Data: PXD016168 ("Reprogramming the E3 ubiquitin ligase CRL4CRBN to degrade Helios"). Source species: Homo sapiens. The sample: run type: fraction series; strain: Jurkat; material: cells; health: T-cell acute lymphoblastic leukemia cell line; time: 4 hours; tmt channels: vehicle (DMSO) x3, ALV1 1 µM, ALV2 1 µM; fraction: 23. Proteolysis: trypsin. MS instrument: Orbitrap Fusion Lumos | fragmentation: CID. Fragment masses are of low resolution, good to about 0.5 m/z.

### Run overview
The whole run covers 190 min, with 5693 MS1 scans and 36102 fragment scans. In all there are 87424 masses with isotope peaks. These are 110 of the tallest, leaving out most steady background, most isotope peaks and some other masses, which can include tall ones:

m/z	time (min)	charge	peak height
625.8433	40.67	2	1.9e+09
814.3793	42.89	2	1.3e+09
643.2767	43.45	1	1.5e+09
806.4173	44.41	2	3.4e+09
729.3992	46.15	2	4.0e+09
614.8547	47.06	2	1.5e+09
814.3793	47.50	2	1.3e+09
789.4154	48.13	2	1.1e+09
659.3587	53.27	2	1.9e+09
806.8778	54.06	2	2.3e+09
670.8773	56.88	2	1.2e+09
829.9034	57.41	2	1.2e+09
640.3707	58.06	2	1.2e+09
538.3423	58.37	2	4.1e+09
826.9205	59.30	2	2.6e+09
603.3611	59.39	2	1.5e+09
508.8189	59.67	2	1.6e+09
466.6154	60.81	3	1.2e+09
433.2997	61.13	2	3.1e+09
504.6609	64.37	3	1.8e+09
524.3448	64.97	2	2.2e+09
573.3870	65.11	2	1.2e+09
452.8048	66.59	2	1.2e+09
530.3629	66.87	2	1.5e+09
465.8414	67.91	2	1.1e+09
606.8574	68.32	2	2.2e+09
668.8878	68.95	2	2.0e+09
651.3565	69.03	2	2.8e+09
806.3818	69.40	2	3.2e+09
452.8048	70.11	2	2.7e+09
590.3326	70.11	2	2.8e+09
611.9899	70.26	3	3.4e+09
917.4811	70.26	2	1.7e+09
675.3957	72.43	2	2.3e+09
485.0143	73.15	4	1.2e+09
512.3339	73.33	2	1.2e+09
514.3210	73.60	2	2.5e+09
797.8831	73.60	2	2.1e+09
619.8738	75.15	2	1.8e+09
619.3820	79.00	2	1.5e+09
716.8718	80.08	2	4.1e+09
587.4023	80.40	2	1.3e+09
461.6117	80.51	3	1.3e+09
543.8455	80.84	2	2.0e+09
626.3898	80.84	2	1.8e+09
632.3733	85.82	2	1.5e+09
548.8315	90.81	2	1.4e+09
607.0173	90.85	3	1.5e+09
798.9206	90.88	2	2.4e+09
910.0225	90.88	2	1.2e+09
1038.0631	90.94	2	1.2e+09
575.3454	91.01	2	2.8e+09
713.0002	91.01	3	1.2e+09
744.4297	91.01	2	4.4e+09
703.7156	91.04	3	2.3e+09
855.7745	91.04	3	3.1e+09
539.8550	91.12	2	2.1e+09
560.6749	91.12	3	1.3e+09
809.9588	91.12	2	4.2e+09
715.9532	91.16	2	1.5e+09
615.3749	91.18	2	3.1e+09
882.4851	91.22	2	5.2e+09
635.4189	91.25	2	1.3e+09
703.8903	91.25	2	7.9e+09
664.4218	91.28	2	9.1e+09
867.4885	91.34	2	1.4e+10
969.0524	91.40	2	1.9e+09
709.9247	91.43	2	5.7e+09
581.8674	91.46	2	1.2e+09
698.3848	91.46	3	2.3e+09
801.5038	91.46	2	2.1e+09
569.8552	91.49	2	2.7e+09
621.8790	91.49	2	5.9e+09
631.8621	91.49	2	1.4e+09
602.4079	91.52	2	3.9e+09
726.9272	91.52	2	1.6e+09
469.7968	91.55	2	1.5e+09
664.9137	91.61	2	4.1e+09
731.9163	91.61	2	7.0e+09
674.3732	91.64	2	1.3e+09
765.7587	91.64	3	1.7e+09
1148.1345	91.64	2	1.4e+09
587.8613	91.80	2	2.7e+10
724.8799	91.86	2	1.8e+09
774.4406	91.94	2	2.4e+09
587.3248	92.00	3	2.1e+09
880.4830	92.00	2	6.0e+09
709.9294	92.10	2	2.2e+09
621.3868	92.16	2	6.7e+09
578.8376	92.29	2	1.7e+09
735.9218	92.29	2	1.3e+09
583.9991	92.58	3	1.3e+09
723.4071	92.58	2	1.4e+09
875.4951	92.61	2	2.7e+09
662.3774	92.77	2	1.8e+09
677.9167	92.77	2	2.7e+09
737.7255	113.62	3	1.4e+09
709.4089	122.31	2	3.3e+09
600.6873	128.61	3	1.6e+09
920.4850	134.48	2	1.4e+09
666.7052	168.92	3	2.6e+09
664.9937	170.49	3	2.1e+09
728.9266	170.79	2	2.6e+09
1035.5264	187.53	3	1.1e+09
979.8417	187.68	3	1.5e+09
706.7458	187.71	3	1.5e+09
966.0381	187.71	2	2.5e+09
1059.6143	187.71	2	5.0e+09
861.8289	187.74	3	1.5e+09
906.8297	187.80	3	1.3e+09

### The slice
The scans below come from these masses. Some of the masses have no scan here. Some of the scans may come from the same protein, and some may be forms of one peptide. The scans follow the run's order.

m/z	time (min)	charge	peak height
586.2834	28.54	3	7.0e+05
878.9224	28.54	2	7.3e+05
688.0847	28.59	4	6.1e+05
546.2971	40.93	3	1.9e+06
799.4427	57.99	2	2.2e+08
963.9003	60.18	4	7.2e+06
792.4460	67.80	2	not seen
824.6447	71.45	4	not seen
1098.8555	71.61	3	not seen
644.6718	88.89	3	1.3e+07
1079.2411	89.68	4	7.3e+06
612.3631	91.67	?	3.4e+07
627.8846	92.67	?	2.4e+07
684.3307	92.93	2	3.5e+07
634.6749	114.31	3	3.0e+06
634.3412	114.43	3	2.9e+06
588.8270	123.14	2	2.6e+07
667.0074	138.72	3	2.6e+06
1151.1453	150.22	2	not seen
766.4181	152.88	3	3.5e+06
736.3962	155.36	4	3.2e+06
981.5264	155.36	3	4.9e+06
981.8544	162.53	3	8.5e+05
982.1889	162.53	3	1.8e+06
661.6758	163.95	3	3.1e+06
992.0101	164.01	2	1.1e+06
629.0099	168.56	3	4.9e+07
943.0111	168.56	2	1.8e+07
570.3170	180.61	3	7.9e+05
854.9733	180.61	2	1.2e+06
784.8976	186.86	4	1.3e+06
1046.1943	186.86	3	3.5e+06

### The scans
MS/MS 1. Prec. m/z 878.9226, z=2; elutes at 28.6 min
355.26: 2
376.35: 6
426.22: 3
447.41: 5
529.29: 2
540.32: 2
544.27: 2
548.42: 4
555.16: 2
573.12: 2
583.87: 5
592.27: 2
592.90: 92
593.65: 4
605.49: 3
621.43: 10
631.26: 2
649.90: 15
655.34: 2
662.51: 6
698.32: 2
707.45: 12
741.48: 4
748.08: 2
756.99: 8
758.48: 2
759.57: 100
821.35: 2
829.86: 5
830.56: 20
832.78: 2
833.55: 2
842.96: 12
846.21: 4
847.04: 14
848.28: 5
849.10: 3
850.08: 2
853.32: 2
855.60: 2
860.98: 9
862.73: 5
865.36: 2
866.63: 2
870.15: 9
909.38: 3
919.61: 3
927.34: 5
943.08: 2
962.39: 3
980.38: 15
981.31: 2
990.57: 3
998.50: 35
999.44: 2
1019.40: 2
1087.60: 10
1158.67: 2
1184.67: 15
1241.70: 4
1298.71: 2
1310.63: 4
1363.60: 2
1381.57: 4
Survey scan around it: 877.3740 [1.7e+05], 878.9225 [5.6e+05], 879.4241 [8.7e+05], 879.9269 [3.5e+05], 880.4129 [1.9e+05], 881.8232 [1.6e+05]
Ranked matches:
1. DEVDGGPPC(+57.02)APGGTAK(+229.16): 99%
Protein: Cell cycle control protein 50A (TMEM30A, Q9NV96)
Peak assignments:
  376.35 y1
  447.41 y2
  548.42 y3
  592.90 y10++
  605.49 y4
  621.43 y11++
  649.90 y12++
  662.51 y5
  707.45 y13++
  741.48 y6-H2O
  756.99 y14++
  759.57 y6
  830.56 y7
  870.15 p-H2O++
  909.38 b9-H2O
  927.34 b9
  980.38 b10-H2O
  981.31 b10-H2O 13C
  990.57 y8
  998.50 b10
  999.44 b10 13C
  1087.60 y9
  1184.67 y10
  1241.70 y11
  1298.71 y12
  1310.63 b14
  1363.60 b15-H2O
  1381.57 b15

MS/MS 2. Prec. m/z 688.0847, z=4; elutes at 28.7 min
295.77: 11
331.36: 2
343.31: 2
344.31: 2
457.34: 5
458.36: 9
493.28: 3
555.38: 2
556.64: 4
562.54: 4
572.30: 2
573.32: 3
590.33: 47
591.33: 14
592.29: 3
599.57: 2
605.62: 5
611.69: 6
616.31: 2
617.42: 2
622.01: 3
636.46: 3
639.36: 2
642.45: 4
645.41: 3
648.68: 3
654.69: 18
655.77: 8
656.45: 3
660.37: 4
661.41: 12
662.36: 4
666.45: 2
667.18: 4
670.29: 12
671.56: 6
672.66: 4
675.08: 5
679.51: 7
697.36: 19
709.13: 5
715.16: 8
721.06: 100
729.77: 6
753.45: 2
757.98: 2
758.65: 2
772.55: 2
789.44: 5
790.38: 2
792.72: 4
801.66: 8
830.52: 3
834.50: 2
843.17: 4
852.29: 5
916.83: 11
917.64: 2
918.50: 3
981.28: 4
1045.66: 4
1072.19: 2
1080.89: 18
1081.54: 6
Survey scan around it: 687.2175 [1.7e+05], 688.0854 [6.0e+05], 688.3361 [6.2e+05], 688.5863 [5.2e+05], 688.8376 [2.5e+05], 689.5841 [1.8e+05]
Ranked matches:
1. (+229.16)-LHHPGVLC(+57.02)QADGSTEEQAPGSSSR: 99%
Protein: Isoform 2 of PIN2/TERF1-interacting telomerase inhibitor 1 (PINX1, Q96BK5-2)
Peak assignments:
  295.77 y6++
  343.31 b1
  493.28 y5
  573.32 y6-NH3
  590.33 y6
  591.33 y6 13C
  617.42 b3
  654.69 b16+++
  661.41 y7
  662.36 y7 13C
  697.36 b17+++ or b4-NH3
  721.06 b18+++
  757.98 b12++
  789.44 y8
  790.38 y8 13C
  801.66 b13++
  916.83 b15++
  918.50 y9
  1080.89 b18++

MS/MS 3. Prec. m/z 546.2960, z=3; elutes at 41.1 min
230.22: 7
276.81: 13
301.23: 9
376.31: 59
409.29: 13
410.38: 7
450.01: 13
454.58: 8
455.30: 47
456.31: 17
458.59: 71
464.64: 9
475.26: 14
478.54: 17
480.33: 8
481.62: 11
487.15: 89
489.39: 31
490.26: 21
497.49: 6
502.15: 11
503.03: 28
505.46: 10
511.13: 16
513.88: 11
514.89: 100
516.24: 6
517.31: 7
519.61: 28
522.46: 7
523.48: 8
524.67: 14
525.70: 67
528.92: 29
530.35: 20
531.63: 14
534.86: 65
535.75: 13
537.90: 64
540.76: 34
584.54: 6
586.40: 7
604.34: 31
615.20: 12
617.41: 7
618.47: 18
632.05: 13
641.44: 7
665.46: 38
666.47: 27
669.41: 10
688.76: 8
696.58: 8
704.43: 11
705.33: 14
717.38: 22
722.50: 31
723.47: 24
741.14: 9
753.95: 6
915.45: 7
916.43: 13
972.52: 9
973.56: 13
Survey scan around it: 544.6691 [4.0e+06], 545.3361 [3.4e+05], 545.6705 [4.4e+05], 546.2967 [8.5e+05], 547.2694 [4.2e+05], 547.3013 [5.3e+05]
Ranked matches:
1. (+229.16)-APGPIGPNSAHFSR: 99%
Protein: Decreased expression in renal and prostate cancer protein (DERPC, P0CG12)
Peak assignments:
  301.23 b1
  409.29 y3
  455.30 b3
  456.31 b3 13C
  458.59 y8++ or b8-H2O++
  487.15 y9++
  511.13 b9++
  615.20 b11++
  617.41 y5
  665.46 b5
  688.76 b12++
  704.43 y6
  722.50 b6
  915.45 y8
  972.52 y9

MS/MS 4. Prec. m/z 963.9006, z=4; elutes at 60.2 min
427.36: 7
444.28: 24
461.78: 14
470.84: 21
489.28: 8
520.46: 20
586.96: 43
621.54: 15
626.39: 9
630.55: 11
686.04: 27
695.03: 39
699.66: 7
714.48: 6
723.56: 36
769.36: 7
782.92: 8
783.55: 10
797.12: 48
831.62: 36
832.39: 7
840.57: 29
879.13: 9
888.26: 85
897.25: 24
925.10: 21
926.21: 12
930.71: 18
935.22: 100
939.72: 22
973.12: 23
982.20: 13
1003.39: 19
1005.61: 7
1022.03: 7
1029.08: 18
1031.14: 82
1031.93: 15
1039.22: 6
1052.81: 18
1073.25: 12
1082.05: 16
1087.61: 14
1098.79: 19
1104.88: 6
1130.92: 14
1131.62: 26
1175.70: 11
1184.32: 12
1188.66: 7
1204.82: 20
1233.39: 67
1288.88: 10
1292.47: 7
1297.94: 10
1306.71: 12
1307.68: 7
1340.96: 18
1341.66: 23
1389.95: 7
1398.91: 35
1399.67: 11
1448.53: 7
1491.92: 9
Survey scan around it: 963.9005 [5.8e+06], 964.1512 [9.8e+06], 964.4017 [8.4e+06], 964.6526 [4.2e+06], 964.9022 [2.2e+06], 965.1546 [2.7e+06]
Ranked matches:
1. (+229.16)-DSGHGSTSVDSEGFSIPDTGSHC(+57.02)SSEYAASS(+79.97)PGDR: 65%
2. (+229.16)-DSGHGSTSVDSEGFSIPDTGSHC(+57.02)SSEY(+79.97)AASSPGDR: 15%
3. (+229.16)-DSGHGSTSVDSEGFSIPDTGSHC(+57.02)SSEYAAS(+79.97)SPGDR: 15%
The site of the modification is ambiguous.
Protein: Mismatch repair endonuclease PMS2 (PMS2, P54278)
Peak assignments (first sequence):
  444.28 y4
  489.28 b3
  586.96 b10++
  626.39 b4
  630.55 b11++
  695.03 b12++
  723.56 b13++
  769.36 y7
  797.12 b14++ or y15-H3PO4++
  840.57 y8 or b15++
  879.13 b24+++
  897.25 b16++
  925.10 y17++
  939.72 p-H3PO4++++
  982.20 y19-H3PO4++ or y18++
  1003.39 y9
  1022.03 y19-H2O++
  1031.14 y19++
  1073.25 b20-H2O++
  1082.05 b20++ or y21-H3PO4++
  1087.61 y20++
  1104.88 b31-H3PO4+++
  1130.92 y21++
  1184.32 y23-H3PO4++
  1188.66 b33+++
  1204.82 y22++
  1233.39 y23++
  1292.47 y25-H3PO4++
  1297.94 y24++
  1306.71 y12
  1307.68 y12 13C
  1340.96 y25++
  1398.91 y26++
  1491.92 y28++

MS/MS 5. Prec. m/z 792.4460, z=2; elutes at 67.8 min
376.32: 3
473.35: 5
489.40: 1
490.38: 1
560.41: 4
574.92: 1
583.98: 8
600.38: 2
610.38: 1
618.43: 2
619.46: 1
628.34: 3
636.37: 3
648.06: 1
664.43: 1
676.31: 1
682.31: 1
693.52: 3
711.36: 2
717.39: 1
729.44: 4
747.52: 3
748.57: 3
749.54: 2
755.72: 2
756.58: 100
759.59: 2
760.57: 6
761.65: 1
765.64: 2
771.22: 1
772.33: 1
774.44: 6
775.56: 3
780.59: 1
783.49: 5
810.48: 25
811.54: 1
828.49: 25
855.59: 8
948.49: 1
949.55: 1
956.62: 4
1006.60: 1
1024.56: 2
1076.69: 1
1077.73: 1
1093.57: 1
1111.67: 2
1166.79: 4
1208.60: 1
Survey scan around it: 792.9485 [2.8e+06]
Ranked matches:
1. SSDQPLTVPVSPK(+229.16): 99%
Protein: Targeting protein for Xklp2 (TPX2, Q9ULW0)
Peak assignments:
  376.32 y1
  473.35 y2
  560.41 y3
  583.98 y9++
  628.34 b6
  711.36 b7-H2O
  729.44 b7
  756.58 y5
  783.49 p-H2O++
  810.48 b8-H2O
  811.54 b8-H2O 13C
  828.49 b8
  855.59 y6
  956.62 y7
  1166.79 y9

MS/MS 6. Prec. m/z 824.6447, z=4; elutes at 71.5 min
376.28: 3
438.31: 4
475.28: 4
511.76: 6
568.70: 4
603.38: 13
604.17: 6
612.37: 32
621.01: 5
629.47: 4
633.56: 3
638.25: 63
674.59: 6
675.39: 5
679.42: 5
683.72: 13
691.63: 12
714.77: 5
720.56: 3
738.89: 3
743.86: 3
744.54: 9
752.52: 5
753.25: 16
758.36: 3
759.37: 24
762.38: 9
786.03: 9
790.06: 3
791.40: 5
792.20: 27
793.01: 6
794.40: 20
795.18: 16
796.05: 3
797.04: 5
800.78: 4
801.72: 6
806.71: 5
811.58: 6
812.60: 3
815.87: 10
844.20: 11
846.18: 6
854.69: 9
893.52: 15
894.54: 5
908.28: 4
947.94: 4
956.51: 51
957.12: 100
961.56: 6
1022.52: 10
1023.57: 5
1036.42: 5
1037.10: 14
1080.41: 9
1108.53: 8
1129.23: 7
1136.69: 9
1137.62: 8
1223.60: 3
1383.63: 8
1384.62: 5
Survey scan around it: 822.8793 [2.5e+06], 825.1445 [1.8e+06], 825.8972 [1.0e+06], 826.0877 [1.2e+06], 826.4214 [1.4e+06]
Ranked matches:
1. (+229.16)-TTNESMENSC(+57.02)PQVTEVTATEEHVDK(+229.16) via the M+1 peak: 98%
Protein: Centrosomal protein of 162 kDa (CEP162, Q5TB80)
Peak assignments:
  376.28 y1
  612.37 b9++
  638.25 y15+++
  679.42 y10++
  691.63 y16+++
  762.38 b5
  794.40 y12++
  844.20 y13++
  854.69 b13++
  893.52 b6
  894.54 b6 13C
  908.28 y14++
  956.51 y15++
  1022.52 b7
  1023.57 b7 13C
  1080.41 y17++
  1108.53 a8
  1136.69 b8
  1137.62 b8 13C
  1223.60 b9
  1383.63 b10
  1384.62 b10 13C

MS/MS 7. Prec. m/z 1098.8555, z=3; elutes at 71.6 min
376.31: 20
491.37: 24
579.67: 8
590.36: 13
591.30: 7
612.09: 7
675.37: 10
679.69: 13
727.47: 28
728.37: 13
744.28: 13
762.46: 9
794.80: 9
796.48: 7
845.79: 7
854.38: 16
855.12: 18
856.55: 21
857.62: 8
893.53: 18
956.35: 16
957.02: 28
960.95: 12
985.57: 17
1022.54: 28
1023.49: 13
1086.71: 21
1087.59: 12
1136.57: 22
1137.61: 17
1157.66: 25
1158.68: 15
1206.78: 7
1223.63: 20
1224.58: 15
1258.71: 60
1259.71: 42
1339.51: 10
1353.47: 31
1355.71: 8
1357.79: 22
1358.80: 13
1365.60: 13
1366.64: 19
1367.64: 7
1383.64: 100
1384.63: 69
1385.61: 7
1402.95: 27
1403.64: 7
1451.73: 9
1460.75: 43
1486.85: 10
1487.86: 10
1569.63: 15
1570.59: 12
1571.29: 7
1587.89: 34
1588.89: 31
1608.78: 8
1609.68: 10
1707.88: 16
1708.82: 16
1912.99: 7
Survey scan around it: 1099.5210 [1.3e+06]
Ranked matches:
1. (+229.16)-TTNESMENSC(+57.02)PQVTEVTATEEHVDK(+229.16): 99%
Protein: Centrosomal protein of 162 kDa (CEP162, Q5TB80)
Peak assignments:
  376.31 y1
  491.37 y2
  579.67 y8++
  590.36 y3
  591.30 y3 13C
  675.37 b4
  679.69 y10++
  727.47 y4
  728.37 y4 13C
  762.46 b5
  794.80 y12++
  854.38 b13++
  856.55 y5
  857.62 y5 13C
  893.53 b6
  985.57 y6
  1022.54 b7
  1023.49 b7 13C
  1086.71 y7
  1087.59 y7 13C
  1136.57 b8
  1137.61 b8 13C
  1157.66 y8
  1158.68 y8 13C
  1223.63 b9
  1224.58 b9 13C
  1258.71 y9
  1259.71 y9 13C
  1353.47 b22++
  1357.79 y10
  1358.80 y10 13C
  1365.60 b10-H2O
  1383.64 b10
  1384.63 b10 13C
  1402.95 b23++
  1486.85 y11
  1487.86 y11 13C
  1587.89 y12
  1588.89 y12 13C
  1608.78 b12
  1707.88 b13
  1708.82 b13 13C

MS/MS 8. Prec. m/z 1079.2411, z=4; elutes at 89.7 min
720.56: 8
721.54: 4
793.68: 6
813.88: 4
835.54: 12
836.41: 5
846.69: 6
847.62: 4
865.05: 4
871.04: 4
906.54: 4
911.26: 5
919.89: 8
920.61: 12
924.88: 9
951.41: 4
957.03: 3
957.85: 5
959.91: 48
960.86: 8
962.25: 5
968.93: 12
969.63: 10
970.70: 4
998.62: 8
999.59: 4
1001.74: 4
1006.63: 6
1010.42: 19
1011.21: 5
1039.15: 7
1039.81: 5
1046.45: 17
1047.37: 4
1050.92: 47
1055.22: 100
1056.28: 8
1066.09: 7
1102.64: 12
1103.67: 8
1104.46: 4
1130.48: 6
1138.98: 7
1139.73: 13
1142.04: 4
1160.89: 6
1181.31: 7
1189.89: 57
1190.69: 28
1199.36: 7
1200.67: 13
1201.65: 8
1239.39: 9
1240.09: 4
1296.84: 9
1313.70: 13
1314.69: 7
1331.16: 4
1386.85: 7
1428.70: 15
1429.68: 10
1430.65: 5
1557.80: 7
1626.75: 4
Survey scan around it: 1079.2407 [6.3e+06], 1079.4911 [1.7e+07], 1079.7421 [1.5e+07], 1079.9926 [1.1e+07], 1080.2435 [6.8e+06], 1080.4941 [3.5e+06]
Ranked matches:
1. (+229.16)-QISYNYSDLDQS(+79.97)NVTEETPEGEEHHPVADTENK(+229.16): 80%
2. (+229.16)-QISYNYSDLDQSNVT(+79.97)EETPEGEEHHPVADTENK(+229.16): 5%
The site of the modification is ambiguous.
Protein: SERPINE1 mRNA-binding protein 1 (SERBP1, Q8NC51)
Peak assignments (first sequence):
  720.56 y4
  835.54 y5 or b5
  906.54 y6
  998.62 b6
  999.59 b6 13C
  1010.42 y16++
  1055.22 p-H3PO4++++
  1102.64 y8
  1103.67 y8 13C
  1189.89 y19++
  1200.67 b8
  1201.65 b8 13C
  1239.39 y20++
  1313.70 b9
  1314.69 b9 13C
  1428.70 b10
  1429.68 b10 13C

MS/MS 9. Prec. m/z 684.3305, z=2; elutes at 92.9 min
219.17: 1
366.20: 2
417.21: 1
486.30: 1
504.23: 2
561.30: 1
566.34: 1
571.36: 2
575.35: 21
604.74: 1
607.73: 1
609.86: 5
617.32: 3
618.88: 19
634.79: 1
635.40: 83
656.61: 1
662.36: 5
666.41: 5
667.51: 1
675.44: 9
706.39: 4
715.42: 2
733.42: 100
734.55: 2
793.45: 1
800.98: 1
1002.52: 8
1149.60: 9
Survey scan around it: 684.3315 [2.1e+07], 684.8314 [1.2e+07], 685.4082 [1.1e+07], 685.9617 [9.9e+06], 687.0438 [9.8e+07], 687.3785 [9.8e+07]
Ranked matches:
1. (+229.16)-ESESAPGDFSL: 99%
Protein: Growth factor receptor-bound protein 2 (GRB2, P62993)
Peak assignments:
  219.17 y2
  366.20 y3
  575.35 b3
  617.32 y6-H2O
  635.40 y6
  662.36 b4
  675.44 p-H2O++
  706.39 y7
  715.42 b5-H2O
  733.42 b5
  734.55 b5 13C
  1002.52 b8
  1149.60 b9

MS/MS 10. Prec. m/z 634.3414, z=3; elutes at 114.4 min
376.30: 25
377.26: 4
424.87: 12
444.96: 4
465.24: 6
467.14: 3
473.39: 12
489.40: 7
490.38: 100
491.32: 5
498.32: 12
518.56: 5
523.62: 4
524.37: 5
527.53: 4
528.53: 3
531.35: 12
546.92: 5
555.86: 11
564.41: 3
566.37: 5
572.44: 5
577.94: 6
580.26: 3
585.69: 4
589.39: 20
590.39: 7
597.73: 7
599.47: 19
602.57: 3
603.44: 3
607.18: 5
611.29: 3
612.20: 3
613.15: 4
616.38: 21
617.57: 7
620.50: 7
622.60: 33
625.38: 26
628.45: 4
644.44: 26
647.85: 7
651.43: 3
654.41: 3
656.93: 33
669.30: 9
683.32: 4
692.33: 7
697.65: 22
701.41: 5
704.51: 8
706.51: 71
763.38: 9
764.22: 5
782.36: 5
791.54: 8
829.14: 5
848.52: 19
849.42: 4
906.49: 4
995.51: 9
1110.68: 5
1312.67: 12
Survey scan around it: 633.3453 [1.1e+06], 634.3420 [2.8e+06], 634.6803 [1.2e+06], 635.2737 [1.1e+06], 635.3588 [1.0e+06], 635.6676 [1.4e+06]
Ranked matches:
1. (+229.16)-TSLIGM(+15.99)FDSDVNK(+229.16): 99%
Protein: Mismatch repair endonuclease PMS2 (PMS2, P54278)
Peak assignments:
  376.30 y1
  377.26 y1 13C
  424.87 b6++
  473.39 y2-NH3
  490.38 y2
  491.32 y2 13C
  498.32 b7++
  527.53 y7++
  531.35 b3
  555.86 b8++
  572.44 y3-NH3
  589.39 y3
  599.47 b9++
  616.38 a4
  644.44 b4
  647.85 b10-H2O++
  656.93 b10++
  697.65 b11-H2O++
  701.41 b5
  704.51 y4
  706.51 b11++
  763.38 b12++
  791.54 y5
  848.52 b6
  849.42 b6 13C
  906.49 y6
  995.51 b7
  1110.68 b8
  1312.67 b10

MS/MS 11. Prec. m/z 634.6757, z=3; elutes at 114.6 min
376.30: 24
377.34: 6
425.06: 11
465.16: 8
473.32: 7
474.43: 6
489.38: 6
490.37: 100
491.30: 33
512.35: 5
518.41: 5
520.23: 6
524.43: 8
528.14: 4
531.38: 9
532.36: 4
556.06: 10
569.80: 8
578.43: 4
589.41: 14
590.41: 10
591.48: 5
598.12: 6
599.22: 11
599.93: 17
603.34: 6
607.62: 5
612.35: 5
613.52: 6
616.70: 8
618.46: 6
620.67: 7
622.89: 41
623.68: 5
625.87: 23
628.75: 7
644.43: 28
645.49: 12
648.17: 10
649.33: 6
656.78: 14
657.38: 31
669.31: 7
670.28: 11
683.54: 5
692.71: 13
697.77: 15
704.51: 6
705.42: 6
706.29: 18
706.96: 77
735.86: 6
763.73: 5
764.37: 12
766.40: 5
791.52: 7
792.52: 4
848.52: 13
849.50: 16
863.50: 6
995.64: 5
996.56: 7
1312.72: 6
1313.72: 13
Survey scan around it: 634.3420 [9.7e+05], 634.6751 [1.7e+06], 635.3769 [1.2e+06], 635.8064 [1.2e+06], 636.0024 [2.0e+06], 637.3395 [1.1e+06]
Ranked matches:
1. (+229.16)-TSLIGM(+15.99)FDSDVNK(+229.16) via the M+1 peak: 99%
Protein: Mismatch repair endonuclease PMS2 (PMS2, P54278)
Peak assignments:
  376.30 y1
  377.34 y1 13C
  425.06 b6++
  473.32 y2-NH3
  489.38 b7-H2O++
  490.37 y2
  491.30 y2 13C
  531.38 b3
  532.36 b3 13C
  556.06 b8++
  589.41 y3
  599.22 b9++
  644.43 b4
  645.49 b4 13C
  656.78 b10++
  683.54 b5-H2O
  704.51 y4
  706.29 b11++
  791.52 y5
  792.52 y5 13C
  848.52 b6
  995.64 b7
  1312.72 b10

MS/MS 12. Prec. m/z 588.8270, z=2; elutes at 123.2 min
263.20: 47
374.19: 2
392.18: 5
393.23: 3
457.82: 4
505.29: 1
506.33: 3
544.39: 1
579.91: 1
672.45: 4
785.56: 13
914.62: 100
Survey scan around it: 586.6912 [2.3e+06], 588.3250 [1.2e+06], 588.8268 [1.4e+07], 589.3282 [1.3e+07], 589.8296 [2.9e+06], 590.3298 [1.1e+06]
Ranked matches:
1. (+229.16)-NVTQIEPF: 99%
Protein: Targeting protein for Xklp2 (TPX2, Q9ULW0)
Peak assignments:
  263.20 y2
  374.19 y3-H2O
  392.18 y3
  505.29 y4
  544.39 b3
  672.45 b4
  785.56 b5
  914.62 b6

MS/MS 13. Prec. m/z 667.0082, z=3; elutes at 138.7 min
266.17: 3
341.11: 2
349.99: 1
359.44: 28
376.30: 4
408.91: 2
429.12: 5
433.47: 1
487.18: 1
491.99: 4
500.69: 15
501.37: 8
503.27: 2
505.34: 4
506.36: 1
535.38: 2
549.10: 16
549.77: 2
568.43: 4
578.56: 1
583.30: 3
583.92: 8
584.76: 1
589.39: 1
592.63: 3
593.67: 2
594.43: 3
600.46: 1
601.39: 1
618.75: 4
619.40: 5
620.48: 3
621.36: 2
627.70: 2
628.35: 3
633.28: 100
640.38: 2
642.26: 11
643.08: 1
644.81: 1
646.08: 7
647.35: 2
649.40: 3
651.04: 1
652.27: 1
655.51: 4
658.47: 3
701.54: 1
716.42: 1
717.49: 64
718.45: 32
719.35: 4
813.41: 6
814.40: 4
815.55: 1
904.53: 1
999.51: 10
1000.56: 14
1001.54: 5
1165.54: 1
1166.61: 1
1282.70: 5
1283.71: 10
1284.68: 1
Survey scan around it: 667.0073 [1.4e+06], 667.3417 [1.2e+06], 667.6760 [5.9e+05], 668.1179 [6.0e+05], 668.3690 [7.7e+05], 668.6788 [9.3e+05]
Ranked matches:
1. (+229.16)-C(+57.02)LYM(+15.99)WPSVPDEK(+229.16): 99%
Protein: Phosphatidylinositol 4,5-bisphosphate 3-kinase catalytic subunit delta isoform (PIK3CD, O00329)
Peak assignments:
  359.44 y4++
  376.30 y1
  408.91 y5++
  491.99 y7-H2O++
  500.69 y7++
  505.34 y2
  506.36 y2 13C
  549.10 b6++
  583.30 b7-H2O++
  633.28 b8-H2O++
  642.26 b8++
  658.47 y9-H2O++
  717.49 y4
  718.45 y4 13C
  813.41 b4
  999.51 b5
  1000.56 y7
  1001.54 y7 13C
  1282.70 b8

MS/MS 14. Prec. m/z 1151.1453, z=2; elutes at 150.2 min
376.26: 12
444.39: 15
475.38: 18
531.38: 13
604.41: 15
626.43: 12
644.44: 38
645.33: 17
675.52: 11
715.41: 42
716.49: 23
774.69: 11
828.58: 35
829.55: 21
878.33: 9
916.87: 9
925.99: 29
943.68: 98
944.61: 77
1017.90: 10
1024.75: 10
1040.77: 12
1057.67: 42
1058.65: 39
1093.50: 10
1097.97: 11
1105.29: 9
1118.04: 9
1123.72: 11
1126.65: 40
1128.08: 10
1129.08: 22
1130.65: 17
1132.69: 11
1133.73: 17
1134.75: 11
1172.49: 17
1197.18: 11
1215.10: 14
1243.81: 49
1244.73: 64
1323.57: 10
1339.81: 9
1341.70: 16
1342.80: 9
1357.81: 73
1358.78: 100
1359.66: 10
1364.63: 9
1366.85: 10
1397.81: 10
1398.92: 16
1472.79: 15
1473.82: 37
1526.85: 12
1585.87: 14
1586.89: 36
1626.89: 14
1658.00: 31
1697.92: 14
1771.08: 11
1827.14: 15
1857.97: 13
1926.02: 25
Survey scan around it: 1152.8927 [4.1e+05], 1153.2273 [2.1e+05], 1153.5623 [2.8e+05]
Ranked matches:
1. (+229.16)-TLSLALDN(+0.98)PNEEVAEVK(+229.16): 45%
2. (+229.16)-TLSLALDNPN(+0.98)EEVAEVK(+229.16): 40%
Protein: Abnormal spindle-like microcephaly-associated protein (ASPM, Q8IZT6)
Peak assignments (first sequence):
  376.26 y1
  444.39 b2
  475.38 y2
  531.38 b3
  604.41 y3
  626.43 b4-H2O
  644.44 b4
  645.33 b4 13C
  675.52 y4
  715.41 b5
  716.49 b5 13C
  774.69 y5
  828.58 b6
  829.55 b6 13C
  943.68 b7
  1243.81 y9
  1341.70 y10-NH3
  1342.80 y10-NH3 13C
  1358.78 y10
  1359.66 y10 13C
  1398.92 b11
  1473.82 y11
  1586.89 y12
  1626.89 b13
  1658.00 y13
  1697.92 b14
  1771.08 y14
  1857.97 y15
  1926.02 b16

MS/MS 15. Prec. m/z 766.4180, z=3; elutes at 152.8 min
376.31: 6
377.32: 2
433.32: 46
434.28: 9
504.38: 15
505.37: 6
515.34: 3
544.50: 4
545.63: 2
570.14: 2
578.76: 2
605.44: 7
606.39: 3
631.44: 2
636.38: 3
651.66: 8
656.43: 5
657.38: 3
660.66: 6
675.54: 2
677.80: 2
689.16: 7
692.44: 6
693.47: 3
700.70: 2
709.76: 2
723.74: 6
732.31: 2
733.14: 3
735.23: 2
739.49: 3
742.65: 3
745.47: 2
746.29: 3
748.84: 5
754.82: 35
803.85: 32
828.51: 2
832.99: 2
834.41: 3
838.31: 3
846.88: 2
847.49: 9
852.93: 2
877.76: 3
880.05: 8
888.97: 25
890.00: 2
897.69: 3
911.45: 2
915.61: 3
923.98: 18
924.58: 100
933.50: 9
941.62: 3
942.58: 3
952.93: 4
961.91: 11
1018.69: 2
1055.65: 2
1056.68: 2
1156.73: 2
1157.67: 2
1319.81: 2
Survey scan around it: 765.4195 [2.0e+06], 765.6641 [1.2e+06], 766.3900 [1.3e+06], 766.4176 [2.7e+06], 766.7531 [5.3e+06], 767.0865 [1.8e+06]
Ranked matches:
1. (+229.16)-QLEDIINTYGSAASTAGK(+229.16): 99%
Protein: Beta-taxilin (TXLNB, Q8N3L3)
Peak assignments:
  376.31 y1
  433.32 y2
  434.28 y2 13C
  504.38 y3
  505.37 y3 13C
  605.44 y4
  606.39 y4 13C
  692.44 y5
  693.47 y5 13C
  745.47 y6-H2O
  803.85 b13++
  828.51 b5
  834.41 y7
  897.69 b15++
  923.98 b16-H2O++
  941.62 b6
  1055.65 b7
  1056.68 b7 13C
  1319.81 b9

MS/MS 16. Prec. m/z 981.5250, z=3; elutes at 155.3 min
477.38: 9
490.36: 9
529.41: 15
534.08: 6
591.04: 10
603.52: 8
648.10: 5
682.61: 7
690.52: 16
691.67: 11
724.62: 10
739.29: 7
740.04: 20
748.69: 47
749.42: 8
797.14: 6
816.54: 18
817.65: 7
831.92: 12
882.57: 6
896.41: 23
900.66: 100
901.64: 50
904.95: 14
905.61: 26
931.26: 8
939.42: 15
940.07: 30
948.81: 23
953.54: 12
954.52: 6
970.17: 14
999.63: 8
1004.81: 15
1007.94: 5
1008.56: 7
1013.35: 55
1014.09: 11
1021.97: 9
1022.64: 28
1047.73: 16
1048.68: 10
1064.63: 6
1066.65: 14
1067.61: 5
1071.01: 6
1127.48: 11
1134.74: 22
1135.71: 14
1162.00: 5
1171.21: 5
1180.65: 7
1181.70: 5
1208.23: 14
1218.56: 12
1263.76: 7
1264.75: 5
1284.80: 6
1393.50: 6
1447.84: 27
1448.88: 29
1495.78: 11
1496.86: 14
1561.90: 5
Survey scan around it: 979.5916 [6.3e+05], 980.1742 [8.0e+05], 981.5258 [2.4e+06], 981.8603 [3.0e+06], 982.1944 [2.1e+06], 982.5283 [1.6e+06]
Ranked matches:
1. (+229.16)-LADSSLHLNGGSNPSESFPLSLNK(+229.16): 99%
Protein: Mastermind-like protein 1 (MAML1, Q92585)
Peak assignments:
  477.38 b7++
  490.36 y2
  529.41 b3
  534.08 b8++
  591.04 b9++
  603.52 y3
  648.10 b11++
  682.61 b12-H2O++
  690.52 y4
  724.62 y11++
  748.69 b13++
  797.14 b14++
  816.54 b6
  817.65 b6 13C
  900.66 y6
  901.64 y6 13C
  904.95 b16++
  939.42 y16++ or b17-H2O++
  948.81 b17++
  953.54 b7
  954.52 b7 13C
  1013.35 b18-H2O++
  1021.97 b18++
  1047.73 y7
  1066.65 b8
  1067.61 b8 13C
  1127.48 b20++
  1134.74 y8
  1135.71 y8 13C
  1180.65 b9
  1181.70 b9 13C
  1263.76 y9
  1264.75 y9 13C
  1447.84 y11
  1448.88 y11 13C
  1495.78 b13
  1561.90 y12

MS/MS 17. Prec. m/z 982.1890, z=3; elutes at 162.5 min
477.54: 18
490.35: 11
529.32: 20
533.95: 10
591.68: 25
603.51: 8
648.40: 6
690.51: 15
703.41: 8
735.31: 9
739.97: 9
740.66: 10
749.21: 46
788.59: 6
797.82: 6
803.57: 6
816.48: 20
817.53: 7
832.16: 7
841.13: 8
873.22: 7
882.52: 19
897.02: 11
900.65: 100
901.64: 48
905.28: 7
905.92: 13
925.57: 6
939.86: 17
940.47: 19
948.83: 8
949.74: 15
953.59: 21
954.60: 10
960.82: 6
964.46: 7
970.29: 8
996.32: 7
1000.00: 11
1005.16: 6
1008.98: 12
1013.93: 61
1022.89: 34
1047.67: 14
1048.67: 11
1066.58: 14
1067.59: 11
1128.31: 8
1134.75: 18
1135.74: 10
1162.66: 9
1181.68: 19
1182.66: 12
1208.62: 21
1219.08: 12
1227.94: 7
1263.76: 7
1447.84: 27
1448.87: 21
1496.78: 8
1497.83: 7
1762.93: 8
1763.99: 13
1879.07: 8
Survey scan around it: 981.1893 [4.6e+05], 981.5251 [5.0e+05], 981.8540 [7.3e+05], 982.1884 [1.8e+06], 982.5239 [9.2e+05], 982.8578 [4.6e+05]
Ranked matches:
1. (+229.16)-LADSSLHLN(+0.98)GGSNPSESFPLSLNK(+229.16) via the M+1 peak: 90%
Protein: Mastermind-like protein 1 (MAML1, Q92585)
Peak assignments:
  477.54 b7++
  490.35 y2
  529.32 b3
  533.95 b8++
  591.68 b9++
  603.51 y3
  648.40 b11++
  690.51 y4
  703.41 b5
  739.97 b13-H2O++
  749.21 b13++
  803.57 y5
  816.48 b6
  817.53 b6 13C
  832.16 b15-H2O++
  841.13 b15++
  873.22 y15-H2O++
  900.65 y6
  901.64 y6 13C
  905.92 b16++
  925.57 a7
  939.86 y16++ or b17-H2O++
  953.59 b7
  954.60 b7 13C
  996.32 y17++
  1013.93 b18-H2O++ or b18-NH3++
  1022.89 b18++
  1047.67 y7
  1066.58 b8
  1067.59 b8 13C
  1134.75 y8
  1135.74 y8 13C
  1181.68 b9
  1182.66 b9 13C
  1208.62 y21++
  1227.94 b22++
  1263.76 y9
  1447.84 y11
  1448.87 y11 13C
  1496.78 b13
  1497.83 b13 13C
  1762.93 y15

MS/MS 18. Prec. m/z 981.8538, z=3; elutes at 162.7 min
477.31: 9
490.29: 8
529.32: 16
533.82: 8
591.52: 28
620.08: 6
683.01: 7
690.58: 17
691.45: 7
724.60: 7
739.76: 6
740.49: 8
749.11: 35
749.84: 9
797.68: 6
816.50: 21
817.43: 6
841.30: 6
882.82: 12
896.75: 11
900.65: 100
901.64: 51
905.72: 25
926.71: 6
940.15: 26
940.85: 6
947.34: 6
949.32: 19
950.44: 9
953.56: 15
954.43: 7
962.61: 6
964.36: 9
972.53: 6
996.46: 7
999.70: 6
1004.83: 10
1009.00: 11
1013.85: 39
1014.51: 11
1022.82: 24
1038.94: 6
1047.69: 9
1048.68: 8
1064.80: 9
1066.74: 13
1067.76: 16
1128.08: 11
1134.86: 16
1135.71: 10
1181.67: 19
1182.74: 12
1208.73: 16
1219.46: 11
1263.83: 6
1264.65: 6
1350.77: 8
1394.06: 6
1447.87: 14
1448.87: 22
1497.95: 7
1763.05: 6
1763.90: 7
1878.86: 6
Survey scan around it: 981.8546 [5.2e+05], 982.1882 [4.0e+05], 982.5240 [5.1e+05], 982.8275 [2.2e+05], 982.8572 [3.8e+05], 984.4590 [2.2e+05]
Against scan 16, this peptide measures about 0.99 Da heavier. Shared peaks include that scan's y2, y4, y6, y7, y8, y9, y11 and y11++.
Ranked matches:
1. (+229.16)-LADSSLHLN(+0.98)GGSNPSESFPLSLNK(+229.16): 95%
Protein: Mastermind-like protein 1 (MAML1, Q92585)
Peak assignments:
  477.31 b7++
  490.29 y2
  529.32 b3
  533.82 b8++
  591.52 b9++
  620.08 b10++
  683.01 b12-H2O++
  690.58 y4
  691.45 y4 13C
  724.60 y11++
  749.11 b13++
  797.68 b14++
  816.50 b6
  817.43 b6 13C
  896.75 b16-H2O++
  900.65 y6
  901.64 y6 13C
  905.72 b16++
  949.32 b17++
  953.56 b7
  954.43 b7 13C
  1013.85 b18-H2O++
  1022.82 b18++
  1047.69 y7
  1064.80 y18++
  1066.74 b8
  1134.86 y8
  1135.71 y8 13C
  1181.67 b9
  1182.74 b9 13C
  1263.83 y9
  1350.77 y10
  1447.87 y11
  1763.05 y15
  1763.90 y15 13C

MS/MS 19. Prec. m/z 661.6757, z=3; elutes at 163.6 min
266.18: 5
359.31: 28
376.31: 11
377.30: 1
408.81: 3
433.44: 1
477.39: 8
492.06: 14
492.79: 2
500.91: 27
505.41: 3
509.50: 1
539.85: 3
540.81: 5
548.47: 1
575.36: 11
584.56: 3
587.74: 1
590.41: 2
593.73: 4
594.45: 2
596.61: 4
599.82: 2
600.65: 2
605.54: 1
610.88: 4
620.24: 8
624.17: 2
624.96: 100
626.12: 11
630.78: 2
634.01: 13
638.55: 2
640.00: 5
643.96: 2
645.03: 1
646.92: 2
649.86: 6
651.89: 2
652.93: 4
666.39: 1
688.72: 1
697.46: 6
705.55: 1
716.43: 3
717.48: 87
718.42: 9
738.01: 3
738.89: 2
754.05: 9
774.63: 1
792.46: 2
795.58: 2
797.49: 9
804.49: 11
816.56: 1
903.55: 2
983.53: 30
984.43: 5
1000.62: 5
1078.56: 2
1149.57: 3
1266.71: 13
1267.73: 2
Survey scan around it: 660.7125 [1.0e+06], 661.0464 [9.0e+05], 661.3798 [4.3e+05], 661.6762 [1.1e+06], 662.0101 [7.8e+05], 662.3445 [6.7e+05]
Compared with scan 13, this peptide measures about 16.00 Da lighter. Recurring here: that scan's y1, y2, y4, y5++, y7 and y7++. Shifted by that mass, divided by the ion's charge: that scan's b5 to 983.53, b6++ to 540.81, b8 to 1266.71, b8++ to 634.01.
Ranked matches:
1. (+229.16)-C(+57.02)LYMWPSVPDEK(+229.16): 99%
Protein: Phosphatidylinositol 4,5-bisphosphate 3-kinase catalytic subunit delta isoform (PIK3CD, O00329)
Peak assignments:
  359.31 y1-NH3 or y4++
  376.31 y1
  377.30 y1 13C
  408.81 y5++
  492.06 y7-H2O++
  500.91 y7++
  505.41 y2
  540.81 b6++
  575.36 b7-H2O++
  584.56 b7++
  593.73 y8++
  620.24 y3
  624.96 b8-H2O++
  634.01 b8++
  638.55 a3
  666.39 b3
  717.48 y4
  718.42 y4 13C
  797.49 b4 or y11++
  804.49 b11++
  903.55 y6
  983.53 b5
  984.43 b5 13C
  1000.62 y7
  1149.57 b7-H2O
  1266.71 b8
  1267.73 b8 13C

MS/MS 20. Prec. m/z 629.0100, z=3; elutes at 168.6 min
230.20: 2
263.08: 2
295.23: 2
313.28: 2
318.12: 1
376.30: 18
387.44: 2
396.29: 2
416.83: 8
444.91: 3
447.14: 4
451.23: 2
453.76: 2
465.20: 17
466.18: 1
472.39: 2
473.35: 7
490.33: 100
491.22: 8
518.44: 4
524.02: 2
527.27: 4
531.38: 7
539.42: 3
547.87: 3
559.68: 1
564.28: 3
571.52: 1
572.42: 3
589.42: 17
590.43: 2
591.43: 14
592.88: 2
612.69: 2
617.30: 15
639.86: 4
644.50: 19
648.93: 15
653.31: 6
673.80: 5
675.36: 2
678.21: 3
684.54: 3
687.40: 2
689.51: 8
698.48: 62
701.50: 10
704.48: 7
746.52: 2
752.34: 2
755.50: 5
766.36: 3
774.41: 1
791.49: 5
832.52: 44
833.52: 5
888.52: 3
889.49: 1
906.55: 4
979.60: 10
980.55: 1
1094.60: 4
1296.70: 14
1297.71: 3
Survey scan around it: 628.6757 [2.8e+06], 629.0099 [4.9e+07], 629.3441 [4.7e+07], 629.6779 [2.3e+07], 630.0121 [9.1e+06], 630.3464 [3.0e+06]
Against scan 10, the neutral mass is about 15.99 Da lighter. Shared peaks include that scan's b5, y1, y2, y3, y4, y5, y6 and y7++. Moved by the same mass, divided by the ion's charge: that scan's b6 to 832.52, b6++ to 416.83, b7 to 979.60, b8 to 1094.60, b8++ to 547.87.
Ranked matches:
1. (+229.16)-TSLIGMFDSDVNK(+229.16): 99%
Protein: Mismatch repair endonuclease PMS2 (PMS2, P54278)
Peak assignments:
  295.23 y3++
  376.30 y1
  416.83 b6++
  444.91 y6-H2O++
  473.35 y2-NH3
  490.33 y2
  491.22 y2 13C
  518.44 y7-H2O++
  527.27 y7++
  531.38 b3
  547.87 b8++
  572.42 y3-NH3
  589.42 y3
  590.43 y3 13C
  591.43 b9++
  639.86 b10-H2O++
  644.50 b4
  648.93 b10++
  689.51 b11-H2O++
  698.48 b11++
  701.50 b5
  704.48 y4
  746.52 b12-H2O++
  755.50 b12++
  791.49 y5
  832.52 b6
  833.52 b6 13C
  888.52 y6-H2O
  889.49 y6-H2O 13C
  906.55 y6
  979.60 b7
  980.55 b7 13C
  1094.60 b8
  1296.70 b10
  1297.71 b10 13C

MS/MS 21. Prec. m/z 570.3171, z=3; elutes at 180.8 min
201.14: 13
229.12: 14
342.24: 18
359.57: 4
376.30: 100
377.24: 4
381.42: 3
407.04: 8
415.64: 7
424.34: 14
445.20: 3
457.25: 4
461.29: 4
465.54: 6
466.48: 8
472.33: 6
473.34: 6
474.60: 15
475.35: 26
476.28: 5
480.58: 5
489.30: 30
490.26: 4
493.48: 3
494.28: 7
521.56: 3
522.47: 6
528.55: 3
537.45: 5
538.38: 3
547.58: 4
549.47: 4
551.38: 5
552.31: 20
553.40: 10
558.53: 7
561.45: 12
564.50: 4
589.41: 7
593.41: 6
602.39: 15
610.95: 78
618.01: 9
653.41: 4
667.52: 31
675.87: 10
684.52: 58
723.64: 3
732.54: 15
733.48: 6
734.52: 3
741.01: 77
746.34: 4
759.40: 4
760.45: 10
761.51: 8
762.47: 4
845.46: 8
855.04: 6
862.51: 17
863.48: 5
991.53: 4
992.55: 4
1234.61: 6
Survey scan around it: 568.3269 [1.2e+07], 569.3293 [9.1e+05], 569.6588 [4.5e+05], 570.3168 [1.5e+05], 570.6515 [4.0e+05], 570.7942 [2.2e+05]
Ranked matches:
1. DILFPYIEENVK(+229.16): 99%
Protein: Enolase-phosphatase E1 (ENOPH1, Q9UHY7)
Peak assignments:
  201.14 a2
  229.12 b2
  342.24 b3
  376.30 y1
  377.24 y1 13C
  424.34 y5++
  461.29 a4
  475.35 y2
  476.28 y2 13C
  489.30 b4
  490.26 b4 13C
  589.41 y3
  610.95 y8++
  618.01 b10++
  667.52 b11++
  675.87 y9-NH3++ or y9-H2O++
  684.52 y9++
  741.01 y10++
  862.51 b7
  863.48 b7 13C
  991.53 b8
  1234.61 b10

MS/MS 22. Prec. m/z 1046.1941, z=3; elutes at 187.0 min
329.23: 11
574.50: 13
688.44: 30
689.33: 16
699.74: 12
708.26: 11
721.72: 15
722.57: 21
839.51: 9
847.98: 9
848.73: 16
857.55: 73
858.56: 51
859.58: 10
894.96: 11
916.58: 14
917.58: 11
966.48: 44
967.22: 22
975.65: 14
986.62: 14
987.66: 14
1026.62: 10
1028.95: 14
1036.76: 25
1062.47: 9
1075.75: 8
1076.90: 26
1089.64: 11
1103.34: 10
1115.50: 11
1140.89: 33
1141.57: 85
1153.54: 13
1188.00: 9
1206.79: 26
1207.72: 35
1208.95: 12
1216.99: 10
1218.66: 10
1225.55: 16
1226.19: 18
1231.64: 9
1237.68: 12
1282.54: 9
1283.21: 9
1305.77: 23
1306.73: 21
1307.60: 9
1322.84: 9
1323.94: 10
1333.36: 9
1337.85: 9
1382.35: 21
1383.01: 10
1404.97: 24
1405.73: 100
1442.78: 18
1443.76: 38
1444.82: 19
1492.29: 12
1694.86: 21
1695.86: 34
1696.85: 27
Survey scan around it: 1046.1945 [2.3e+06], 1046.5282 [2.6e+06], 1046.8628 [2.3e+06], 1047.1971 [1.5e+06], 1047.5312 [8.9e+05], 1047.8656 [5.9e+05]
Ranked matches:
1. (+229.16)-VPFDVEQNFHPEFDGYEPGEVVK(+229.16): 90%
Protein: Protein-glucosylgalactosylhydroxylysine glucosidase (PGGHG, Q32M88)
Peak assignments:
  329.23 b1
  574.50 y3
  688.44 b4
  689.33 b4 13C
  847.98 y13++
  857.55 y6
  858.56 y6 13C
  916.58 b6 or y14++
  986.62 y7
  1026.62 b7-H2O
  1140.89 b17++
  1141.57 b8-NH3
  1206.79 y9
  1225.55 y19++
  1282.54 y20++ or b20++
  1305.77 b9
  1306.73 b9 13C
  1322.84 b21-H2O++
  1404.97 y22++
  1442.78 b10
  1694.86 y13

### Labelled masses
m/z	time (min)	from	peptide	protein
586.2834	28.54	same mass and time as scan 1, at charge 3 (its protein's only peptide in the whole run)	DEVDGGPPC(+57.02)APGGTAK(+229.16)	TMEM30A (rests on one peptide)
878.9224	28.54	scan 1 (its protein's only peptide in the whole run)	DEVDGGPPC(+57.02)APGGTAK(+229.16)	TMEM30A (rests on one peptide)
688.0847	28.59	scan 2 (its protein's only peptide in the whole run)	(+229.16)-LHHPGVLC(+57.02)QADGSTEEQAPGSSSR	PINX1 (rests on one peptide)
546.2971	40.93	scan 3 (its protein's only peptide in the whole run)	(+229.16)-APGPIGPNSAHFSR	DERPC (rests on one peptide)
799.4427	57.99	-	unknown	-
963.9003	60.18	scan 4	(+229.16)-DSGHGSTSVDSEGFSIPDTGSHC(+57.02)SSEYAASS(+79.97)PGDR (site uncertain)	PMS2
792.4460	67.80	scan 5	SSDQPLTVPVSPK(+229.16)	TPX2
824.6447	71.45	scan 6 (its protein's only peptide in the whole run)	(+229.16)-TTNESMENSC(+57.02)PQVTEVTATEEHVDK(+229.16) via the M+1 peak	CEP162 (rests on one peptide)
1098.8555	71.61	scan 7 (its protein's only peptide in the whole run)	(+229.16)-TTNESMENSC(+57.02)PQVTEVTATEEHVDK(+229.16)	CEP162 (rests on one peptide)
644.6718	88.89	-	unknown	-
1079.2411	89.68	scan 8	(+229.16)-QISYNYSDLDQS(+79.97)NVTEETPEGEEHHPVADTENK(+229.16) (site uncertain)	SERBP1
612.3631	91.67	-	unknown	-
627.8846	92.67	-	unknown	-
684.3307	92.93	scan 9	(+229.16)-ESESAPGDFSL	GRB2
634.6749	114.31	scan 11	(+229.16)-TSLIGM(+15.99)FDSDVNK(+229.16) via the M+1 peak	PMS2
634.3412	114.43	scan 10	(+229.16)-TSLIGM(+15.99)FDSDVNK(+229.16)	PMS2
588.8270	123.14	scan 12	(+229.16)-NVTQIEPF	TPX2
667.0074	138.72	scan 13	(+229.16)-C(+57.02)LYM(+15.99)WPSVPDEK(+229.16)	PIK3CD
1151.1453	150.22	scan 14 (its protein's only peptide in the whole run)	(+229.16)-TLSLALDN(+0.98)PNEEVAEVK(+229.16) (uncertain)	ASPM (rests on one peptide)
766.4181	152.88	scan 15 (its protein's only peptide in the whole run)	(+229.16)-QLEDIINTYGSAASTAGK(+229.16)	TXLNB (rests on one peptide)
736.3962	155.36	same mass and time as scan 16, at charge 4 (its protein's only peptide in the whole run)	(+229.16)-LADSSLHLNGGSNPSESFPLSLNK(+229.16)	MAML1 (rests on one peptide)
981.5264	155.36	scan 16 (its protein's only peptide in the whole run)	(+229.16)-LADSSLHLNGGSNPSESFPLSLNK(+229.16)	MAML1 (rests on one peptide)
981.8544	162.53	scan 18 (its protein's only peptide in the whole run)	(+229.16)-LADSSLHLN(+0.98)GGSNPSESFPLSLNK(+229.16)	MAML1 (rests on one peptide)
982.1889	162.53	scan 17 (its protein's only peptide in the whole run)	(+229.16)-LADSSLHLN(+0.98)GGSNPSESFPLSLNK(+229.16) via the M+1 peak	MAML1 (rests on one peptide)
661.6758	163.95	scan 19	(+229.16)-C(+57.02)LYMWPSVPDEK(+229.16)	PIK3CD
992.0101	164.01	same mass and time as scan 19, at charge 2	(+229.16)-C(+57.02)LYMWPSVPDEK(+229.16)	PIK3CD
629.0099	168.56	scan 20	(+229.16)-TSLIGMFDSDVNK(+229.16)	PMS2
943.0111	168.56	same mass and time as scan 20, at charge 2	(+229.16)-TSLIGMFDSDVNK(+229.16)	PMS2
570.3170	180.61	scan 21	DILFPYIEENVK(+229.16)	ENOPH1
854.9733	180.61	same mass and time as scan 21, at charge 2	DILFPYIEENVK(+229.16)	ENOPH1
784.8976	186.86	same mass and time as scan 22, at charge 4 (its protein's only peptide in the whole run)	(+229.16)-VPFDVEQNFHPEFDGYEPGEVVK(+229.16)	PGGHG (rests on one peptide)
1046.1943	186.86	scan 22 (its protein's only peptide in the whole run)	(+229.16)-VPFDVEQNFHPEFDGYEPGEVVK(+229.16)	PGGHG (rests on one peptide)

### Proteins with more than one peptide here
- Scans 4, 10, 11 and 20: 2 peptides of Mismatch repair endonuclease PMS2 (PMS2, P54278). These scans cover residues 357-369 and 493-527 of its 862 residues.
- Scans 5 and 12: 2 peptides of Targeting protein for Xklp2 (TPX2, Q9ULW0). These scans cover residues 586-593 and 728-740 of its 747 residues.